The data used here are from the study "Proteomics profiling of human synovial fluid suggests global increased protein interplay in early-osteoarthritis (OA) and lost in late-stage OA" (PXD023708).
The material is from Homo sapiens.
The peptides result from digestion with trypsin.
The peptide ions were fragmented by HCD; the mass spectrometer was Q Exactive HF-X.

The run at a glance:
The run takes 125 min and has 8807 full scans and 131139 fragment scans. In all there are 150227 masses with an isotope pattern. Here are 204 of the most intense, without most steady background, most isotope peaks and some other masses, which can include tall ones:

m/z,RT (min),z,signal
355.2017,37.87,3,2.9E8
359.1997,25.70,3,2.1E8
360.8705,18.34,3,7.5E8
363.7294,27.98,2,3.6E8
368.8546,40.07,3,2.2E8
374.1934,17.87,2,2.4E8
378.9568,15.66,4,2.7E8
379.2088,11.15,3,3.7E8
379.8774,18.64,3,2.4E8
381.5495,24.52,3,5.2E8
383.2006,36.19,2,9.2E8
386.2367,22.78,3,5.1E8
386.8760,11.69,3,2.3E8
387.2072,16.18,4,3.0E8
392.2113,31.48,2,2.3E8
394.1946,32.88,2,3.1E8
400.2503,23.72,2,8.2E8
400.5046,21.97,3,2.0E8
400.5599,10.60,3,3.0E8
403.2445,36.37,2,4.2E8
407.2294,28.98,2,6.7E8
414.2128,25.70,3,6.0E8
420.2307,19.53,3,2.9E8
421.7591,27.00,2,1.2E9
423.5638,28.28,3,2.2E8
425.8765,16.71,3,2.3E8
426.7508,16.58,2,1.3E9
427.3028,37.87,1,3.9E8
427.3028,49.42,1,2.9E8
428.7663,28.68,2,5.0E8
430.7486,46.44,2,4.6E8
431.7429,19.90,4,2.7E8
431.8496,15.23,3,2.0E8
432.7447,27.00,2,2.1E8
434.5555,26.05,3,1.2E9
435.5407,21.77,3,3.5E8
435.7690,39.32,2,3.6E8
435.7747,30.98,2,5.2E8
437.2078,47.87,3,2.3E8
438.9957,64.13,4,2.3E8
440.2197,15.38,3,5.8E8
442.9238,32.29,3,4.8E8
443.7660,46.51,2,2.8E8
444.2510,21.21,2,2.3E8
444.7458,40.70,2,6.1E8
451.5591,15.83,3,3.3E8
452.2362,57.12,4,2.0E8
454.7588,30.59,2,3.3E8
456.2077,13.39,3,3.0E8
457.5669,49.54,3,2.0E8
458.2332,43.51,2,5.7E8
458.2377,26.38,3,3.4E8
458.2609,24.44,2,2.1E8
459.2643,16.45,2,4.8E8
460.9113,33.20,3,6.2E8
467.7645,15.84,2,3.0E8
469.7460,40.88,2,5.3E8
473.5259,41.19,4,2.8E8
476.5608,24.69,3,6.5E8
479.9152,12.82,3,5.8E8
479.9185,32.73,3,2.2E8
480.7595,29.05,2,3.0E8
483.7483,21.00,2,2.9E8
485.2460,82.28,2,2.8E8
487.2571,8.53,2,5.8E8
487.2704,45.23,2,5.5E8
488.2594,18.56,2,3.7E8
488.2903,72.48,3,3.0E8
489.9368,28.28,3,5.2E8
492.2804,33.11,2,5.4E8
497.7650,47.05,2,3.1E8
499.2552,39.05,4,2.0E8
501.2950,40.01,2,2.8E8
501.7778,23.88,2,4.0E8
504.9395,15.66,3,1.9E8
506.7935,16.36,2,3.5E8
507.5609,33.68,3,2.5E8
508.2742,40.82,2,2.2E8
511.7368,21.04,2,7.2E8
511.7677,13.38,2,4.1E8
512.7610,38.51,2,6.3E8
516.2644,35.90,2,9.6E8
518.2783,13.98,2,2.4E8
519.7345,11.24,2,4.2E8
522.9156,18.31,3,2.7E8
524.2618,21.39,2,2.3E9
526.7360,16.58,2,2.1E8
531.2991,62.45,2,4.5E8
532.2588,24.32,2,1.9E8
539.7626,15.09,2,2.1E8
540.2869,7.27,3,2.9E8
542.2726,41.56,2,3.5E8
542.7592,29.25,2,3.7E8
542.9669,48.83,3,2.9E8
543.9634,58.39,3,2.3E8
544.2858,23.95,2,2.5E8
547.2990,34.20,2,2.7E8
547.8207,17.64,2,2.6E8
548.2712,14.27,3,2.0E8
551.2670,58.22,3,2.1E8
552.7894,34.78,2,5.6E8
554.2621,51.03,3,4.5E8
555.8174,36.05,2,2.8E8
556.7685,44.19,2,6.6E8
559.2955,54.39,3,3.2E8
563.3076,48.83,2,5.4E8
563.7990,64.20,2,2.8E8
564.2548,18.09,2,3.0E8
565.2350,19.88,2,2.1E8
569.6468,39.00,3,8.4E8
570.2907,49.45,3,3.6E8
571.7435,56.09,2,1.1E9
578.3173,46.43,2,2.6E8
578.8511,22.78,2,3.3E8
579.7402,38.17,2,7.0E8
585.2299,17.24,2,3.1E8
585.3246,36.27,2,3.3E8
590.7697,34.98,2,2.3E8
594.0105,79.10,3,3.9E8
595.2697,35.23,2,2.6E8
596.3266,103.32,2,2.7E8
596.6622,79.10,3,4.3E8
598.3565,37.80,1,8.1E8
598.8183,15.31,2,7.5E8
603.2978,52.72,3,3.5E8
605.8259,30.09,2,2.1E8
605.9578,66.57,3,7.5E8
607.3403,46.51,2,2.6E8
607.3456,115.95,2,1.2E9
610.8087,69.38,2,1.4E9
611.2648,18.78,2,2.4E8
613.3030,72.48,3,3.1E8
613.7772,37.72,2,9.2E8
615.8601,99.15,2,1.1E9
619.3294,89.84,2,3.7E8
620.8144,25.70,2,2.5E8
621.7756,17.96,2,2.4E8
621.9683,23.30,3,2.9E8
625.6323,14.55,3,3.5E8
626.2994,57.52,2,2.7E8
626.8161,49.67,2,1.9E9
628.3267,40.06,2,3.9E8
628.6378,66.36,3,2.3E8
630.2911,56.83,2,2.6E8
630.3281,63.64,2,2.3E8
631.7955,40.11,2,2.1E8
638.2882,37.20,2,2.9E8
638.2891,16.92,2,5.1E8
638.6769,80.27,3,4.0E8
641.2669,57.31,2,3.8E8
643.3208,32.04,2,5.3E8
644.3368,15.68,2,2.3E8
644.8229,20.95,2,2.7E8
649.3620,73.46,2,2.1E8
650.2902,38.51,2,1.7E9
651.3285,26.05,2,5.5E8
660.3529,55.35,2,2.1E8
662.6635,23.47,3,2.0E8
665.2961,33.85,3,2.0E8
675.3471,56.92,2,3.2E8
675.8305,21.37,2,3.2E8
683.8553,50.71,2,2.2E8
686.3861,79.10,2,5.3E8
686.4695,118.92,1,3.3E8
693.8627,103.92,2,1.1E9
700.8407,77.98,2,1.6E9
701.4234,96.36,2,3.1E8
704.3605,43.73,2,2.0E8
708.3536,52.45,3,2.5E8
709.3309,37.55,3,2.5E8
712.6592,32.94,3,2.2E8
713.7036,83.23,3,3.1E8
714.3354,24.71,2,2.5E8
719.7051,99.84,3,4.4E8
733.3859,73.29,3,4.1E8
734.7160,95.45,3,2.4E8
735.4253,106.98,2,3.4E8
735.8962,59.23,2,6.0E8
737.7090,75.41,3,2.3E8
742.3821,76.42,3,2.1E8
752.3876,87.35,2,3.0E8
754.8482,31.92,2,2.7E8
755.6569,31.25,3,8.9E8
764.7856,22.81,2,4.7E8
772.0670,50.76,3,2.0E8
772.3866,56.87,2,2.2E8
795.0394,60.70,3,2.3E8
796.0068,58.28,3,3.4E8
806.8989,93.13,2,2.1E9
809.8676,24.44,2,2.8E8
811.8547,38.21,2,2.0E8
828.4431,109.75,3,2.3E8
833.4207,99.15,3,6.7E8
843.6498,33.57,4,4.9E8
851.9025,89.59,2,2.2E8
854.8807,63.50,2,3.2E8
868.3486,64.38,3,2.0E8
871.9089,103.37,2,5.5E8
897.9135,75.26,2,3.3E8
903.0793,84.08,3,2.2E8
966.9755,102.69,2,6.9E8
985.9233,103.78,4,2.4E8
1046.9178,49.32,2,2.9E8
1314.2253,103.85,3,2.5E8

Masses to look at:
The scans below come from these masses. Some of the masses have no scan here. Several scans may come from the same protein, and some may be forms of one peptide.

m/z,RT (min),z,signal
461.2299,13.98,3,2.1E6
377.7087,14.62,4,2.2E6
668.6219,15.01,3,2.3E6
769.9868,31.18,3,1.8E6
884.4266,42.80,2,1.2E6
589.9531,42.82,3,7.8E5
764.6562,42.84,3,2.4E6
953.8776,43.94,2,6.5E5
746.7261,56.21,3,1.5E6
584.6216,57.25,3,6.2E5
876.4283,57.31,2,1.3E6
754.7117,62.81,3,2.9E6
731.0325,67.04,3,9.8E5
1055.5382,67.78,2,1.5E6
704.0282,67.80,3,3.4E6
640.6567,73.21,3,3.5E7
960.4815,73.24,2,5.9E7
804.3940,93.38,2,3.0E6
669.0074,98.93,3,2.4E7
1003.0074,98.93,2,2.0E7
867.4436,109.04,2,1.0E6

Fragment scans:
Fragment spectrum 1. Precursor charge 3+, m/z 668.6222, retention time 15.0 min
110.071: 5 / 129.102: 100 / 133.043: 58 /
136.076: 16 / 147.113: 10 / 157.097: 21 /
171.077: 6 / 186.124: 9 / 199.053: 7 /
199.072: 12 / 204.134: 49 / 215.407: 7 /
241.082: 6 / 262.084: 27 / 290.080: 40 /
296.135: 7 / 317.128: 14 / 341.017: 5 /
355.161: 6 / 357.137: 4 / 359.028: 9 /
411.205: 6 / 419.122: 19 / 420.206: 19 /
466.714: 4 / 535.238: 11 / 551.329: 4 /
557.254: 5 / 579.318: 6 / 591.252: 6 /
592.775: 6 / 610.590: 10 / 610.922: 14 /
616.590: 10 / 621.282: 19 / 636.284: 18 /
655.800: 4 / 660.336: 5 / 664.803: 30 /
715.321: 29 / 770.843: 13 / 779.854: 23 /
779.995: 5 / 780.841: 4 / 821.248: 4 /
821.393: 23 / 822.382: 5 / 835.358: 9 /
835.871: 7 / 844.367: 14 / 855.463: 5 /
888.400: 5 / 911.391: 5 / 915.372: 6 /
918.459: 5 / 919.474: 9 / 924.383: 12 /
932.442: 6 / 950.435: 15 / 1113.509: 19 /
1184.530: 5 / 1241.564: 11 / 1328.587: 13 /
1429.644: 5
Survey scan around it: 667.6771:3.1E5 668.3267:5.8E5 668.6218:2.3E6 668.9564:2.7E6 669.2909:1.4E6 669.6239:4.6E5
Labelled peaks: 129.102 [a2], 133.043 [imm. C(cam)], 136.076 [imm. Y], 147.113 [y1], 157.097 [b2], 186.124 [y2-H2O], 204.134 [y2], 262.084 [internal C(+57.02)E-CO], 290.080 [internal C(+57.02)E], 317.128 [b3], 411.205 [y7^2], 419.122 [internal C(+57.02)EE], 420.206 [y4], 466.714 [y8-H2O^2], 535.238 [y5], 557.254 [y9^2], 592.775 [y10^2], 616.590 [y16^3], 621.282 [y11^2], 636.284 [y6], 655.800 [y12-H2O^2], 664.803 [y12^2], 715.321 [y13^2], 770.843 [y14-H2O^2], 779.854 [y14^2], 821.393 [y7], 835.358 [y15-H2O^2], 844.367 [y15^2], 915.372 [y16-H2O^2], 924.383 [y16^2], 932.442 [y8-H2O], 950.435 [y8], 1113.509 [y9], 1184.530 [y10], 1241.564 [y11], 1328.587 [y12], 1429.644 [y13]
Candidate: GVC(+57.02)EETSGAYEK(+57.02)TDTDGK
Conf.: fairly confident, 90%
Protein: Protein AMBP (AMBP, P02760)

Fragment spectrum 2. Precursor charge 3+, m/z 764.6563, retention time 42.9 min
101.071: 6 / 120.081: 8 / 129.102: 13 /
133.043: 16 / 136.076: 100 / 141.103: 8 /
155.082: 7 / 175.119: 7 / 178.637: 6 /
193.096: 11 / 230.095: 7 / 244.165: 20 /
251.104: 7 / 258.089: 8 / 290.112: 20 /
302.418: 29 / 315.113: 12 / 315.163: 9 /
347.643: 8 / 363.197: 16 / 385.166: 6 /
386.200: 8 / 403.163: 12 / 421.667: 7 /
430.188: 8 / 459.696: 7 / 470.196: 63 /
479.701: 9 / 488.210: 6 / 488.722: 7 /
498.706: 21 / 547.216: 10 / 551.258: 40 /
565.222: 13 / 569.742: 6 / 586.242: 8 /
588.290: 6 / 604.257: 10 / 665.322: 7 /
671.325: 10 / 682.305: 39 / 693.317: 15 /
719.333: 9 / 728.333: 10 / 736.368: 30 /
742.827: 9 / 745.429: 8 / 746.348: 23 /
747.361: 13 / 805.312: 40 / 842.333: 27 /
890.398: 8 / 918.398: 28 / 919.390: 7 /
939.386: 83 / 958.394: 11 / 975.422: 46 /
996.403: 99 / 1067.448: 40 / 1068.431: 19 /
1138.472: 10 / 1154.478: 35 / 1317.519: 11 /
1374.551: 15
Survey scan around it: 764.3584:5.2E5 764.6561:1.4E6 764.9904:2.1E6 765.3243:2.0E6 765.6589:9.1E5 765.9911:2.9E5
Labelled peaks: 101.071 [imm. Q], 133.043 [imm. C(cam)], 136.076 [imm. Y], 155.082 [internal GP], 175.119 [y1], 230.095 [internal PC(+57.02)-CO], 251.104 [internal YS], 258.089 [internal PC(+57.02)], 315.113 [internal GPC(+57.02)], 315.163 [b2], 363.197 [y3], 403.163 [b6^2], 421.667 [y7^2], 430.188 [b3], 459.696 [b7^2], 470.196 [y8^2], 479.701 [b8-NH3^2], 488.210 [b8^2], 498.706 [y9^2], 551.258 [y5], 569.742 [b9^2], 604.257 [b10-H2O^2], 682.305 [y6], 805.312 [b6], 842.333 [y7], 890.398 [a7], 918.398 [b7], 939.386 [y8], 958.394 [b8-NH3], 975.422 [b8], 996.403 [y9], 1067.448 [y10], 1138.472 [b9], 1154.478 [y11], 1317.519 [y12], 1374.551 [y13]
Candidate: KE(+57.02)DSC(+57.02)QLGYSAGPC(+57.02)MGMTSR
Conf.: doubtful, 35%
Alternative assignments: K(+57.02)EDSC(+57.02)QLGYSAGPC(+57.02)MGMTSR (doubtful, 20%); (+57.02)-KEDSC(+57.02)QLGYSAGPC(+57.02)MGMTSR (doubtful, 10%); KED(+57.02)SC(+57.02)QLGYSAGPC(+57.02)MGMTSR (doubtful, 5%); something else (doubtful, 30%)
Localization is not certain.
Protein: Protein AMBP (AMBP, P02760), if the peptide is right

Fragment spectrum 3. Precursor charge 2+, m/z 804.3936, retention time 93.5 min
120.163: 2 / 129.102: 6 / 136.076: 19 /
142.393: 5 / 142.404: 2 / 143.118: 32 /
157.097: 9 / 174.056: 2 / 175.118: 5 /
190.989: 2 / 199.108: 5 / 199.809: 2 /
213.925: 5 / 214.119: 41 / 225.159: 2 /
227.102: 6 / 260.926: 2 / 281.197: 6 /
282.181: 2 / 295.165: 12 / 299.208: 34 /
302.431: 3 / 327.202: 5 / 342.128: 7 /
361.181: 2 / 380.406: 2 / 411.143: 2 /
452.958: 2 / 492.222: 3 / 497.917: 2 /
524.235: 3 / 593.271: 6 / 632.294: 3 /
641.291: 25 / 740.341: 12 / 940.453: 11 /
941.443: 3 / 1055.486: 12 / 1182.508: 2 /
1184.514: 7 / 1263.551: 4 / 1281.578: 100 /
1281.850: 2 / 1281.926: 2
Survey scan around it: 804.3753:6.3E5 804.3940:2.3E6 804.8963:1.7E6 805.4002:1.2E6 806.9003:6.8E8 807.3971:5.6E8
Labelled peaks: 129.102 [a2], 157.097 [b2], 175.118 [y1], 199.108 [internal PE-CO], 214.119 [b3], 227.102 [internal PE], 299.208 [a4], 327.202 [b4], 342.128 [internal PED], 361.181 [y3], 492.222 [y4], 593.271 [y5], 632.294 [y11-H2O^2], 641.291 [y11^2], 740.341 [y6], 940.453 [y8], 1055.486 [y9], 1184.514 [y10], 1263.551 [y11-H2O], 1281.578 [y11]
Candidate: GVGIPEDSIFTMADR
Conf.: confident, 99%
Protein: Protein AMBP (AMBP, P02760)

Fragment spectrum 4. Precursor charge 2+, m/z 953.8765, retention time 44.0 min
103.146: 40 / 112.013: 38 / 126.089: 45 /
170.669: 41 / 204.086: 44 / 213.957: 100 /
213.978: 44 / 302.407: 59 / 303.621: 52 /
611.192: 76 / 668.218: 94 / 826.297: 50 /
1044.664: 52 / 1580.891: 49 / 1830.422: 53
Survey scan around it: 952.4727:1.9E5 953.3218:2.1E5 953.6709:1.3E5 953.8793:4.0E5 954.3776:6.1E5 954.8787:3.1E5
Labelled peaks: 611.192 [y5], 668.218 [y6], 826.297 [y8]
Candidate: KEDSC(+57.02)QLGYSAGPC(+57.02)MGM(+15.99)
Conf.: tentative, 45%
Alternative assignments: KEDSC(+57.02)QLGYSAGPC(+57.02)M(+15.99)GM (doubtful, 10%); something else (tentative, 45%)
Localization is not certain.
Protein: Protein AMBP (AMBP, P02760), if the peptide is right

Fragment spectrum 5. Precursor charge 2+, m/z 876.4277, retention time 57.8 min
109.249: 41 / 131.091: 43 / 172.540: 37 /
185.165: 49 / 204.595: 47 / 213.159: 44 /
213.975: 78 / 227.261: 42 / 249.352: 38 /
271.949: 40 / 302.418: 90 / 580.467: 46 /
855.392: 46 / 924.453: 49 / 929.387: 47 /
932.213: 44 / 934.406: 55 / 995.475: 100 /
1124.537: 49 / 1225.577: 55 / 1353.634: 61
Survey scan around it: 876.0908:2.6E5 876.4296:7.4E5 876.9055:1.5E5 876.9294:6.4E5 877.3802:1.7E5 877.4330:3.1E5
Labelled peaks: 185.165 [a2], 213.159 [b2], 924.453 [y8], 995.475 [y9], 1124.537 [y10], 1225.577 [y11], 1353.634 [y13]
Candidate: VLGEGATEAEISMTSTR
Conf.: fairly confident, 90%
Protein: Protein AMBP (AMBP, P02760)

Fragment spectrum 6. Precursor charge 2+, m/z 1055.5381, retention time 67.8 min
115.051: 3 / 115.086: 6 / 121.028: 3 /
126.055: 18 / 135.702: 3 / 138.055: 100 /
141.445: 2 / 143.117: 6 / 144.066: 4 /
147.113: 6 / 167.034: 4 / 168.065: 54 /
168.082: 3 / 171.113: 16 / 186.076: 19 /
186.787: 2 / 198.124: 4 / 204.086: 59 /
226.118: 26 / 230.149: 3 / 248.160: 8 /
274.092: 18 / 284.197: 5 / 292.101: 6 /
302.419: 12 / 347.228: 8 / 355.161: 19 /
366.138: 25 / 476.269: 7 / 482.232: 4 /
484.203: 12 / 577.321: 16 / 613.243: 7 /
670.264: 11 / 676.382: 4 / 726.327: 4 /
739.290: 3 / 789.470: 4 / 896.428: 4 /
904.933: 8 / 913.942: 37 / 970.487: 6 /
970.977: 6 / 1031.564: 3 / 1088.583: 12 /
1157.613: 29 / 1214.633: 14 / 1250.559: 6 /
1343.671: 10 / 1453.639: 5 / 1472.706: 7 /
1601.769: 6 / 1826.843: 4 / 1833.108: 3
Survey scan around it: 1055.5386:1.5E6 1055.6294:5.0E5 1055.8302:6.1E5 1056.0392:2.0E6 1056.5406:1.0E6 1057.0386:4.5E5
Labelled peaks: 143.117 [a2], 147.113 [y1], 171.113 [b2], 230.149 [y2-H2O], 248.160 [y2], 284.197 [b3], 347.228 [y3], 355.161 [internal PQE], 476.269 [y4], 484.203 [internal PQEE], 577.321 [y5], 613.243 [internal PQEEE], 670.264 [internal PQEEEG], 676.382 [y6], 789.470 [y7], 896.428 [b8], 904.933 [y18-H2O^2], 913.942 [y18^2], 970.487 [y19^2], 1031.564 [y10], 1088.583 [y11], 1157.613 [y12], 1214.633 [y13], 1343.671 [y14], 1472.706 [y15], 1601.769 [y16], 1826.843 [y18]
Candidate: AVLPQEEEGS(-18.01)GGGQLVTEVTK
Conf.: fairly confident, 90%
Protein: Protein AMBP (AMBP, P02760)

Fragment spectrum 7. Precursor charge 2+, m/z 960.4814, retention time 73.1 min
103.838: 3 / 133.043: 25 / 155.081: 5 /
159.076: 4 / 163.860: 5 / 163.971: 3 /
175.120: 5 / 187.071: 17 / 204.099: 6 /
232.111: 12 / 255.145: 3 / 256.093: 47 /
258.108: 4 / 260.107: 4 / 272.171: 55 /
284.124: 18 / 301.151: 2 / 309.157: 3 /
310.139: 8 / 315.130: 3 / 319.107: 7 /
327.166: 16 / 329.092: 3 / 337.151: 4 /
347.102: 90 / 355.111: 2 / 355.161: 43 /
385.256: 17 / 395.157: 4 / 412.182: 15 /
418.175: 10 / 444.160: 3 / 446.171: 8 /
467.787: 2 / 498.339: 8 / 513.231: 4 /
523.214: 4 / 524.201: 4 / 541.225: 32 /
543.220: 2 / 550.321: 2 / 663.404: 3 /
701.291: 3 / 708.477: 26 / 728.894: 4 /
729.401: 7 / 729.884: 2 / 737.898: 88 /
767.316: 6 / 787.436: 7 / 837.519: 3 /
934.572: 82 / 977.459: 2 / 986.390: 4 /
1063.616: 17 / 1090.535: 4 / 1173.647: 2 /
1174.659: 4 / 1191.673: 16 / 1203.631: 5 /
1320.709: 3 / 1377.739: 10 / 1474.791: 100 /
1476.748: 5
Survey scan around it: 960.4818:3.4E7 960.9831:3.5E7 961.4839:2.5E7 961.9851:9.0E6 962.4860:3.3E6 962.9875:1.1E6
Labelled peaks: 133.043 [imm. C(cam)], 155.081 [internal PG], 159.076 [a2], 175.120 [y1], 187.071 [b2], 232.111 [internal C(+57.02)V-CO], 255.145 [y2-NH3], 258.108 [internal EQ], 260.107 [internal C(+57.02)V], 272.171 [y2], 284.124 [internal PGE], 315.130 [internal GEQ], 319.107 [a3], 329.092 [b3-H2O], 337.151 [internal QEP-H2O], 347.102 [b3], 355.161 [internal QEP], 385.256 [y3], 412.182 [internal PGEQ], 418.175 [a4], 446.171 [b4], 467.787 [y8^2], 498.339 [y4], 541.225 [internal PGEQE], 543.220 [b5], 550.321 [internal PEPIL], 663.404 [internal PEPILI], 708.477 [y6], 728.894 [y13-H2O^2], 729.401 [y13-H2O^2 iso1], 737.898 [y13^2], 787.436 [y14^2], 837.519 [y7], 934.572 [y8], 986.390 [b9], 1063.616 [y9], 1191.673 [y10], 1320.709 [y11], 1377.739 [y12], 1474.791 [y13]
Candidate: GEC(+57.02)VPGEQEPEPILIPR
Conf.: confident, 99%
Protein: Protein AMBP (AMBP, P02760)

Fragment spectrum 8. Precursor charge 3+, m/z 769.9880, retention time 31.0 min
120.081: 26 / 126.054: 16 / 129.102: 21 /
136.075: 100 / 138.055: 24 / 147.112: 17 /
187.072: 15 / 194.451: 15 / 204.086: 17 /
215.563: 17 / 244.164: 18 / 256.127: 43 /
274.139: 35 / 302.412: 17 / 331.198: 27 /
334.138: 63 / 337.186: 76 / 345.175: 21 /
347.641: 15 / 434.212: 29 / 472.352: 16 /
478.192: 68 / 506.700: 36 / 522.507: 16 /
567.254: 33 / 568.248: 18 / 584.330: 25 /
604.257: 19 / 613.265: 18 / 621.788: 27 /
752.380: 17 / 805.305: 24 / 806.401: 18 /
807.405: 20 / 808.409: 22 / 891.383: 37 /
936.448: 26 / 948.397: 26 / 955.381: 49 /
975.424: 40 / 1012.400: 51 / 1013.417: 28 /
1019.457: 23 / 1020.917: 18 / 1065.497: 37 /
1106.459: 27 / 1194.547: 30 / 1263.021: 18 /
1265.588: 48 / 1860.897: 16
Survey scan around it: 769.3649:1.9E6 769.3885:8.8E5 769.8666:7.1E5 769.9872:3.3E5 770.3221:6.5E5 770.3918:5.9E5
Labelled peaks: 136.075 [imm. Y], 478.192 [y8^2], 506.700 [y9^2], 567.254 [y5], 604.257 [b10-H2O^2], 613.265 [b10^2], 805.305 [b6], 891.383 [y8-CH4SO], 948.397 [y9-CH4SO], 955.381 [y8], 975.424 [b8], 1012.400 [y9]
Candidate: K(+57.02)EDSC(+57.02)QLGYSAGPC(+57.02)MGM(+15.99)TSR
Conf.: doubtful, 15%
Alternative assignments: KE(+57.02)DSC(+57.02)QLGYSAGPC(+57.02)MGM(+15.99)TSR (doubtful, 10%); KED(+57.02)SC(+57.02)QLGYSAGPC(+57.02)MGM(+15.99)TSR (doubtful, 10%); something else (leaning, 65%)
Localization is not certain.
Protein: Protein AMBP (AMBP, P02760), if the peptide is right

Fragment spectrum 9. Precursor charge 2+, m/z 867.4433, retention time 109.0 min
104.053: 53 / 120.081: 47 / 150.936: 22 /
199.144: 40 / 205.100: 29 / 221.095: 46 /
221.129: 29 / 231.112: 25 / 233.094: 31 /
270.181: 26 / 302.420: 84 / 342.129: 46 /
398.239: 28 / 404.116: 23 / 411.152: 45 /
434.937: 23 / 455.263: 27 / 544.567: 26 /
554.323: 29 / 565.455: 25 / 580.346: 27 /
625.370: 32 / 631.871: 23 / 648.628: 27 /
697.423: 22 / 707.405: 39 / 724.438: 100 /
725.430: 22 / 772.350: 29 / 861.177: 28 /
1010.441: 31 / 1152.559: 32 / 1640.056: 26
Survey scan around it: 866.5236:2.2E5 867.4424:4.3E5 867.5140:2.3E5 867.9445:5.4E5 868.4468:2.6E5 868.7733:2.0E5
Labelled peaks: 104.053 [imm. M], 120.081 [imm. F], 199.144 [b2], 205.100 [internal TM-CO], 221.095 [y2], 233.094 [internal TM], 270.181 [b3], 342.129 [internal PED], 398.239 [b4], 455.263 [b5], 554.323 [b6], 707.405 [b8-NH3], 724.438 [b8], 1010.441 [y9]
Candidate: VVAQGVGIPEDSIFTMA
Conf.: fairly confident, 90%
Protein: Protein AMBP (AMBP, P02760)

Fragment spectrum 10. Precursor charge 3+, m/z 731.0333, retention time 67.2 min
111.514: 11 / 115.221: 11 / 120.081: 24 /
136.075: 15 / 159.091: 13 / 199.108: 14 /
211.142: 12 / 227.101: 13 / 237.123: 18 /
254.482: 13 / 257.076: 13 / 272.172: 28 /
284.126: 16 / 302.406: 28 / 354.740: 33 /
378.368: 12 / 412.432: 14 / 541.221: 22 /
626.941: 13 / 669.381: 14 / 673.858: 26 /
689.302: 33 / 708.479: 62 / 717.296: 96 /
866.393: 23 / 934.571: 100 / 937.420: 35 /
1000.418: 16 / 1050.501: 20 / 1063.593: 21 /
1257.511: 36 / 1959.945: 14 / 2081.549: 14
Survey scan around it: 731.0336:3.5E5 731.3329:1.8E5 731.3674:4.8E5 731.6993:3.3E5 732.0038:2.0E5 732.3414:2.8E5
Compared with scan 7, the neutral mass is about 271.13 Da heavier. Shared peaks include scan 7's y2, y6 and y8. Moved by the same mass: scan 7's b4 to 717.296 (b6 here), b9 to 1257.511 (b11 here).
Labelled peaks: 199.108 [internal EP-CO], 211.142 [internal PI], 227.101 [internal EP], 272.172 [y2], 284.126 [internal PGE], 354.740 [y6^2], 541.221 [internal PGEQE], 689.302 [a6], 708.479 [y6], 717.296 [b6], 934.571 [y8], 1000.418 [b9], 1257.511 [b11]
Candidate: DRGEC(+57.02)VPGEQEPEPILIPR
Conf.: fairly confident, 90%
Protein: Protein AMBP (AMBP, P02760)

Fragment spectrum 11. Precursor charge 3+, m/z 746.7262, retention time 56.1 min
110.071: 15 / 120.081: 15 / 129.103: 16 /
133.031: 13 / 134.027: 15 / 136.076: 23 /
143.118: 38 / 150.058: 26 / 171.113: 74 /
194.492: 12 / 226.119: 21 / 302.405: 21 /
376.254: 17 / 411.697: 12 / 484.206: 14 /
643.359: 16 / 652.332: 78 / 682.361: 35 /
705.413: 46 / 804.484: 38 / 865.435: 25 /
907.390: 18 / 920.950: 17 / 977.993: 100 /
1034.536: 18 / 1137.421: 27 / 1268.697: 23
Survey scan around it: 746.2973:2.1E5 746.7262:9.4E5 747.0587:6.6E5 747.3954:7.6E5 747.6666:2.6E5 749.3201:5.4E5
Labelled peaks: 129.103 [y1-H2O], 143.118 [a2], 171.113 [b2], 226.119 [internal PQ], 376.254 [y3], 484.206 [internal PQEE], 643.359 [y13^2], 652.332 [y19^3], 705.413 [y6], 804.484 [y7], 865.435 [y17^2], 920.950 [y18-NH3^2], 977.993 [y19^2], 1034.536 [y20^2], 1268.697 [y13-NH3]
Candidate: AVLPQEEEGS(-18.01)GGGQLVTEVTKK
Conf.: doubtful, 30%
Alternative assignments: something else (leaning, 70%)
Protein: Protein AMBP (AMBP, P02760), if the peptide is right

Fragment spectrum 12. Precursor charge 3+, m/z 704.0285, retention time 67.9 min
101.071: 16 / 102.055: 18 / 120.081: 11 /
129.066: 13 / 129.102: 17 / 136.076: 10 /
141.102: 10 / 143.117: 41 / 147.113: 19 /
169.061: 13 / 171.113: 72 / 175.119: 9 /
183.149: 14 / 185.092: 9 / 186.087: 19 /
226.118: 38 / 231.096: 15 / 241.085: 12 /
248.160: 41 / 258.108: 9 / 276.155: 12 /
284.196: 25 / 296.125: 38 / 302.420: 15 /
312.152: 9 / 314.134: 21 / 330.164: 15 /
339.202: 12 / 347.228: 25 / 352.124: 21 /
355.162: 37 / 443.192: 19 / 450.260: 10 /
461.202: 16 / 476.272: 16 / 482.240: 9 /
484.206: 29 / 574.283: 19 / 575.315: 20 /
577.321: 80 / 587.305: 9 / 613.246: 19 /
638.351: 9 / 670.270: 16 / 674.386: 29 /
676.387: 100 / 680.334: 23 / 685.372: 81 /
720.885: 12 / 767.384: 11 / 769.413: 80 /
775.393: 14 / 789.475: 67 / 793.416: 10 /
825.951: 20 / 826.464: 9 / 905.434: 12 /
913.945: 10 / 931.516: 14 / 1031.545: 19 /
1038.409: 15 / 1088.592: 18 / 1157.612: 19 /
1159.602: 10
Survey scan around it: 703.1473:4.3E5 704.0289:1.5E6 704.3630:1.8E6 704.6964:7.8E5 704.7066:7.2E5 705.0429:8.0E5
Same neutral mass as scan 6, in a different charge state and at about the same time. The peaks in common include that scan's y3, y4, y5, y6, y7, y11, y12 and y18^2.
Labelled peaks: 101.071 [imm. Q], 102.055 [imm. E], 129.102 [y1-H2O], 143.117 [a2], 147.113 [y1], 171.113 [b2], 248.160 [y2], 284.196 [b3], 330.164 [internal VTE], 339.202 [internal LPQ], 347.228 [y3], 355.162 [internal PQE], 450.260 [y8-H2O^2], 476.272 [y4], 484.206 [internal PQEE], 577.321 [y5], 613.246 [internal PQEEE], 638.351 [b6], 670.270 [internal PQEEEG], 676.387 [y6], 767.384 [b7], 789.475 [y7], 905.434 [y18-NH3^2], 913.945 [y18^2], 1088.592 [y11], 1157.612 [y12]
Candidate: AVLPQEEEGS(-18.01)GGGQLVTEVTK
Conf.: leaning, 70%
Alternative assignments: AVLPQEEE(-18.01)GSGGGQLVTEVTK (doubtful, 15%); AVLPQEE(-18.01)EGSGGGQLVTEVTK (doubtful, 5%)
Localization is not certain.
Protein: Protein AMBP (AMBP, P02760)

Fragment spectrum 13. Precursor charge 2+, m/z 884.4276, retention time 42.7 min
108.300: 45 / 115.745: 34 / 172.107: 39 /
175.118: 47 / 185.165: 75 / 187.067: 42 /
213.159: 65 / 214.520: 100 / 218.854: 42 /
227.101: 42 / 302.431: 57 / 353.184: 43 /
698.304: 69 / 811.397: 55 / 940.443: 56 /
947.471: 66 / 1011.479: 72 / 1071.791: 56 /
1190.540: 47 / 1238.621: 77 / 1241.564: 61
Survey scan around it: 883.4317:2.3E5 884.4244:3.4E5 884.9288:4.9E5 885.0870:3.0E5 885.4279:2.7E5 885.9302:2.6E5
Compared with scan 5, this peptide measures about 16.00 Da heavier. Shared peaks include that scan's b2. Shifted by that mass: scan 5's y8 to 940.443, y9 to 1011.479, y11 to 1241.564.
Labelled peaks: 175.118 [y1], 185.165 [a2], 213.159 [b2], 698.304 [y6], 811.397 [y7], 940.443 [y8], 947.471 [y9-CH4SO], 1011.479 [y9], 1241.564 [y11]
Candidate: VLGEGATEAEISM(+15.99)TSTR
Conf.: fairly confident, 90%
Protein: Protein AMBP (AMBP, P02760)

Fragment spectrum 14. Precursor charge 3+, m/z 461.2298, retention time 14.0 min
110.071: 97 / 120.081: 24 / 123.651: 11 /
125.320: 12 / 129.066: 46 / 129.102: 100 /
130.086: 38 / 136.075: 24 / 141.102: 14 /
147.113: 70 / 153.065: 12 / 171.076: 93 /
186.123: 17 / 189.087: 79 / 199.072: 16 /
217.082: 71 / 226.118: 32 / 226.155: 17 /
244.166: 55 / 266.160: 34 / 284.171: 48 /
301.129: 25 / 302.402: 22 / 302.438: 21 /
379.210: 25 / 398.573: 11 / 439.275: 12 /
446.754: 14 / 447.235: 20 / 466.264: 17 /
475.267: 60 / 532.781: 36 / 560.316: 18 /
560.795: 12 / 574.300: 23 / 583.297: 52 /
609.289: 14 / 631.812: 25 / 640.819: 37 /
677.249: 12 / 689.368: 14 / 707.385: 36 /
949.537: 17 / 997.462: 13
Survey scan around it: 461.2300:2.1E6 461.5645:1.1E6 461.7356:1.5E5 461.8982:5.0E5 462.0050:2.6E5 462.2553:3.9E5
Labelled peaks: 110.071 [imm. H], 120.081 [imm. F], 129.102 [y1-H2O], 130.086 [y1-NH3], 136.075 [imm. Y], 147.113 [y1], 189.087 [a2], 199.072 [b2-H2O], 217.082 [b2], 266.160 [y2-H2O], 284.171 [y2], 301.129 [internal YH], 446.754 [y6^2], 447.235 [y3], 475.267 [y7^2], 532.781 [y8^2], 560.316 [y4], 574.300 [y9-H2O^2], 583.297 [y9^2], 609.289 [b10-H2O^2], 631.812 [y10-H2O^2], 640.819 [y10^2], 707.385 [y5], 949.537 [y7]
Candidate: TDTDGK(+57.02)FLYHK
Conf.: fairly confident, 90%
Protein: Protein AMBP (AMBP, P02760)

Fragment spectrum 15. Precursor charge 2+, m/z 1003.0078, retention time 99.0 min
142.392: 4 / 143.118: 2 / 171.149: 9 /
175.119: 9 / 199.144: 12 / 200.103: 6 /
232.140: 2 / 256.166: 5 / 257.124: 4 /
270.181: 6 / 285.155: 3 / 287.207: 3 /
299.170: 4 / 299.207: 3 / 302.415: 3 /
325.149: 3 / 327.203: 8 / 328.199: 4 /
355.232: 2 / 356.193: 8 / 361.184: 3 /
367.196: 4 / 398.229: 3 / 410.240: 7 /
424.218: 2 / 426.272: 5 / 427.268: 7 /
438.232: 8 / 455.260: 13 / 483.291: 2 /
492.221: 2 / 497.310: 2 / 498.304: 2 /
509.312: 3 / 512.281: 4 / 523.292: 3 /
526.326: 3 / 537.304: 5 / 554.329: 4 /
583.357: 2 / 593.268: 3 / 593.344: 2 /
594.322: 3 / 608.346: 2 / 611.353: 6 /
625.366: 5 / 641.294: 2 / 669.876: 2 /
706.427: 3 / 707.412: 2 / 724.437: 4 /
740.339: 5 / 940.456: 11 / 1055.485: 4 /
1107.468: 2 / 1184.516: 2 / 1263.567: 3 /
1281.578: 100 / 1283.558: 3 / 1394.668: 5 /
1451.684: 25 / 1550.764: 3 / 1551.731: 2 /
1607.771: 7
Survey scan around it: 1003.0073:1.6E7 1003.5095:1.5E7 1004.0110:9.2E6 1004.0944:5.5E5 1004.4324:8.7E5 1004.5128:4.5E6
Compared with scan 9, the neutral mass is about 271.13 Da heavier. The peaks in common include scan 9's b2, b3, b5, b6 and b8. Shifted by that mass: that scan's y2 to 492.221 (y4 here), y9 to 1281.578 (y11 here).
Labelled peaks: 171.149 [a2], 175.119 [y1], 199.144 [b2], 200.103 [internal AQ], 257.124 [internal AQG], 270.181 [b3], 285.155 [internal QGV], 299.170 [internal VAQ], 327.203 [internal GVGI], 356.193 [internal VAQG], 361.184 [y3], 427.268 [a5], 438.232 [b5-NH3], 455.260 [b5], 492.221 [y4], 537.304 [b6-NH3], 554.329 [b6], 583.357 [a7], 593.268 [y5], 593.344 [b7-H2O], 594.322 [b7-NH3], 611.353 [b7], 641.294 [y11^2], 706.427 [b8-H2O], 707.412 [b8-NH3], 724.437 [b8], 740.339 [y6], 940.456 [y8], 1055.485 [y9], 1184.516 [y10], 1263.567 [y11-H2O], 1281.578 [y11], 1394.668 [y12], 1451.684 [y13], 1550.764 [y14], 1607.771 [y15]
Candidate: VVAQGVGIPEDSIFTMADR
Conf.: confident, 99%
Protein: Protein AMBP (AMBP, P02760)

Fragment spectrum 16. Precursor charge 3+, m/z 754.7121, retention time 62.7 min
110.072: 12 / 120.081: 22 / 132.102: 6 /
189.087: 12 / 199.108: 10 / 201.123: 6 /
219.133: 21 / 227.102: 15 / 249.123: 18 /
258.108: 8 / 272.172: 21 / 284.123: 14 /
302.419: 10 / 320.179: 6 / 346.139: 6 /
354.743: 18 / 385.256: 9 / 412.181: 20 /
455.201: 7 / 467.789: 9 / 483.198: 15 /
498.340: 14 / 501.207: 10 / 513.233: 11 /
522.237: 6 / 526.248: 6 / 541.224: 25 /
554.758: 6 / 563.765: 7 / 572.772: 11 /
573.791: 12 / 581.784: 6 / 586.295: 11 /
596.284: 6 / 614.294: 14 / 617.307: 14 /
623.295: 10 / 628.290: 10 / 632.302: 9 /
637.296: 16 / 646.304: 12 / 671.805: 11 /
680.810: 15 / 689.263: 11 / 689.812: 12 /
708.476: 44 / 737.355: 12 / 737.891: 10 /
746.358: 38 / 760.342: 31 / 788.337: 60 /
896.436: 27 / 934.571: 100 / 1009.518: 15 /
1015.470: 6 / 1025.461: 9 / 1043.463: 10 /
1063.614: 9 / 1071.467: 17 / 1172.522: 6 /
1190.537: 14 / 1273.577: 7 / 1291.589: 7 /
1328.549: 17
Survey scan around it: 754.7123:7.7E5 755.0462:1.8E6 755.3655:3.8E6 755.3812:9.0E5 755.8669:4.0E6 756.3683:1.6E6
Relative to scan 10, the neutral mass is about 71.04 Da heavier. Shared peaks include that scan's y2, y6, y6^2 and y8. Shifted by that mass: that scan's b6 to 788.337 (b7 here), b11 to 1328.549 (b12 here).
Labelled peaks: 272.172 [y2], 284.123 [internal PGE], 354.743 [y6^2], 385.256 [y3], 412.181 [internal PGEQ], 467.789 [y8^2], 498.340 [y4], 541.224 [internal PGEQE], 689.263 [b6], 708.476 [y6], 737.891 [y13^2], 760.342 [a7], 788.337 [b7], 934.571 [y8], 1063.614 [y9], 1328.549 [b12]
Candidate: ADRGEC(+57.02)VPGEQEPEPILIPR
Conf.: fairly confident, 90%
Protein: Protein AMBP (AMBP, P02760)

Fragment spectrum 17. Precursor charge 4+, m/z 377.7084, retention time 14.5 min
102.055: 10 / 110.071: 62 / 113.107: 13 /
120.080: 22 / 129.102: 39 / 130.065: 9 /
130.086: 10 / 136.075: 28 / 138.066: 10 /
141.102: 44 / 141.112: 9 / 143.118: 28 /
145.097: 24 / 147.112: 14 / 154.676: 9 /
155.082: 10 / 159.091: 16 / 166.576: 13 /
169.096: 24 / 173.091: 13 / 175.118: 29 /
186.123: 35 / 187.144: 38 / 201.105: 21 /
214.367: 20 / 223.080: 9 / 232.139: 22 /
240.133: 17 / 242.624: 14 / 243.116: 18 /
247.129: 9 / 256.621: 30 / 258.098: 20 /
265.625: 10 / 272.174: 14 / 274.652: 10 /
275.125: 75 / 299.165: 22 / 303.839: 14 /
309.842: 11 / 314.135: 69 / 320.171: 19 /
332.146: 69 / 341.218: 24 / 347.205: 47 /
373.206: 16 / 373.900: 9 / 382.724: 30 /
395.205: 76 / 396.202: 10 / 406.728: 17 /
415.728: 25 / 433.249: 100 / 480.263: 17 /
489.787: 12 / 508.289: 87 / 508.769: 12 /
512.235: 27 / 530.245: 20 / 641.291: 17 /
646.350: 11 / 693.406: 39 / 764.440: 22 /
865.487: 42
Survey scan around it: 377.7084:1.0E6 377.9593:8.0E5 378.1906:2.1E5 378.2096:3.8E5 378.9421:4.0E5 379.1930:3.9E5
Labelled peaks: 110.071 [imm. H], 136.075 [imm. Y], 138.066 [b2^2], 145.097 [internal TA-CO], 155.082 [internal GP], 166.576 [b3^2], 173.091 [internal TA], 175.118 [y1], 232.139 [y2], 247.129 [a2], 256.621 [b5-H2O^2], 265.625 [b5^2], 275.125 [b2], 314.135 [b3-H2O], 332.146 [b3], 347.205 [y5^2], 373.206 [precursor-H2O^4], 382.724 [y6^2], 395.205 [y3], 433.249 [y7^2], 489.787 [y8^2], 508.289 [y4], 512.235 [b5-H2O], 530.245 [b5], 693.406 [y5], 764.440 [y6], 865.487 [y7]
Candidate: HHGPTITAK(+57.02)LYGR
Conf.: fairly confident, 90%
Protein: Protein AMBP (AMBP, P02760)

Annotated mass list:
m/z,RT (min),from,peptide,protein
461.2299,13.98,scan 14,TDTDGK(+57.02)FLYHK,AMBP
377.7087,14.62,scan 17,HHGPTITAK(+57.02)LYGR,AMBP
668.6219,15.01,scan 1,GVC(+57.02)EETSGAYEK(+57.02)TDTDGK,AMBP
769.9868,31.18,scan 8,K(+57.02)EDSC(+57.02)QLGYSAGPC(+57.02)MGM(+15.99)TSR (only a guess),"AMBP, if the peptide is right"
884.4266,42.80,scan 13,VLGEGATEAEISM(+15.99)TSTR,AMBP
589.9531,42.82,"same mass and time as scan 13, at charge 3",VLGEGATEAEISM(+15.99)TSTR,AMBP
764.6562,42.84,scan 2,KE(+57.02)DSC(+57.02)QLGYSAGPC(+57.02)MGMTSR (only a guess),"AMBP, if the peptide is right"
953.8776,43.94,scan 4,KEDSC(+57.02)QLGYSAGPC(+57.02)MGM(+15.99) (only a guess),"AMBP, if the peptide is right"
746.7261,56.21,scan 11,AVLPQEEEGS(-18.01)GGGQLVTEVTKK (only a guess),"AMBP, if the peptide is right"
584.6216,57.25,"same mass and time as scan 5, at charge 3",VLGEGATEAEISMTSTR,AMBP
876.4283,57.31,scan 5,VLGEGATEAEISMTSTR,AMBP
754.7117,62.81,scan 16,ADRGEC(+57.02)VPGEQEPEPILIPR,AMBP
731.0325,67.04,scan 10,DRGEC(+57.02)VPGEQEPEPILIPR,AMBP
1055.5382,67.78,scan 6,AVLPQEEEGS(-18.01)GGGQLVTEVTK,AMBP
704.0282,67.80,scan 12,AVLPQEEEGS(-18.01)GGGQLVTEVTK (site uncertain),AMBP
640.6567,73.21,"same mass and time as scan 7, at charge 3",GEC(+57.02)VPGEQEPEPILIPR,AMBP
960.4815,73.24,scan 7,GEC(+57.02)VPGEQEPEPILIPR,AMBP
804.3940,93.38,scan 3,GVGIPEDSIFTMADR,AMBP
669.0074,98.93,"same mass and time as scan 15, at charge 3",VVAQGVGIPEDSIFTMADR,AMBP
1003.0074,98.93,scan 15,VVAQGVGIPEDSIFTMADR,AMBP
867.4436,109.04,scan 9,VVAQGVGIPEDSIFTMA,AMBP

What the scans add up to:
- Scans 1, 3, 5, 6, 7, 9, 10, 12, 13, 14, 15, 16 and 17: 11 peptides of Protein AMBP (AMBP, P02760). These scans cover residues 69-85, 89-111, 141-153, 167-202 and 206-226 of its 352 residues. Scans 2, 4, 8 and 11 may belong here too.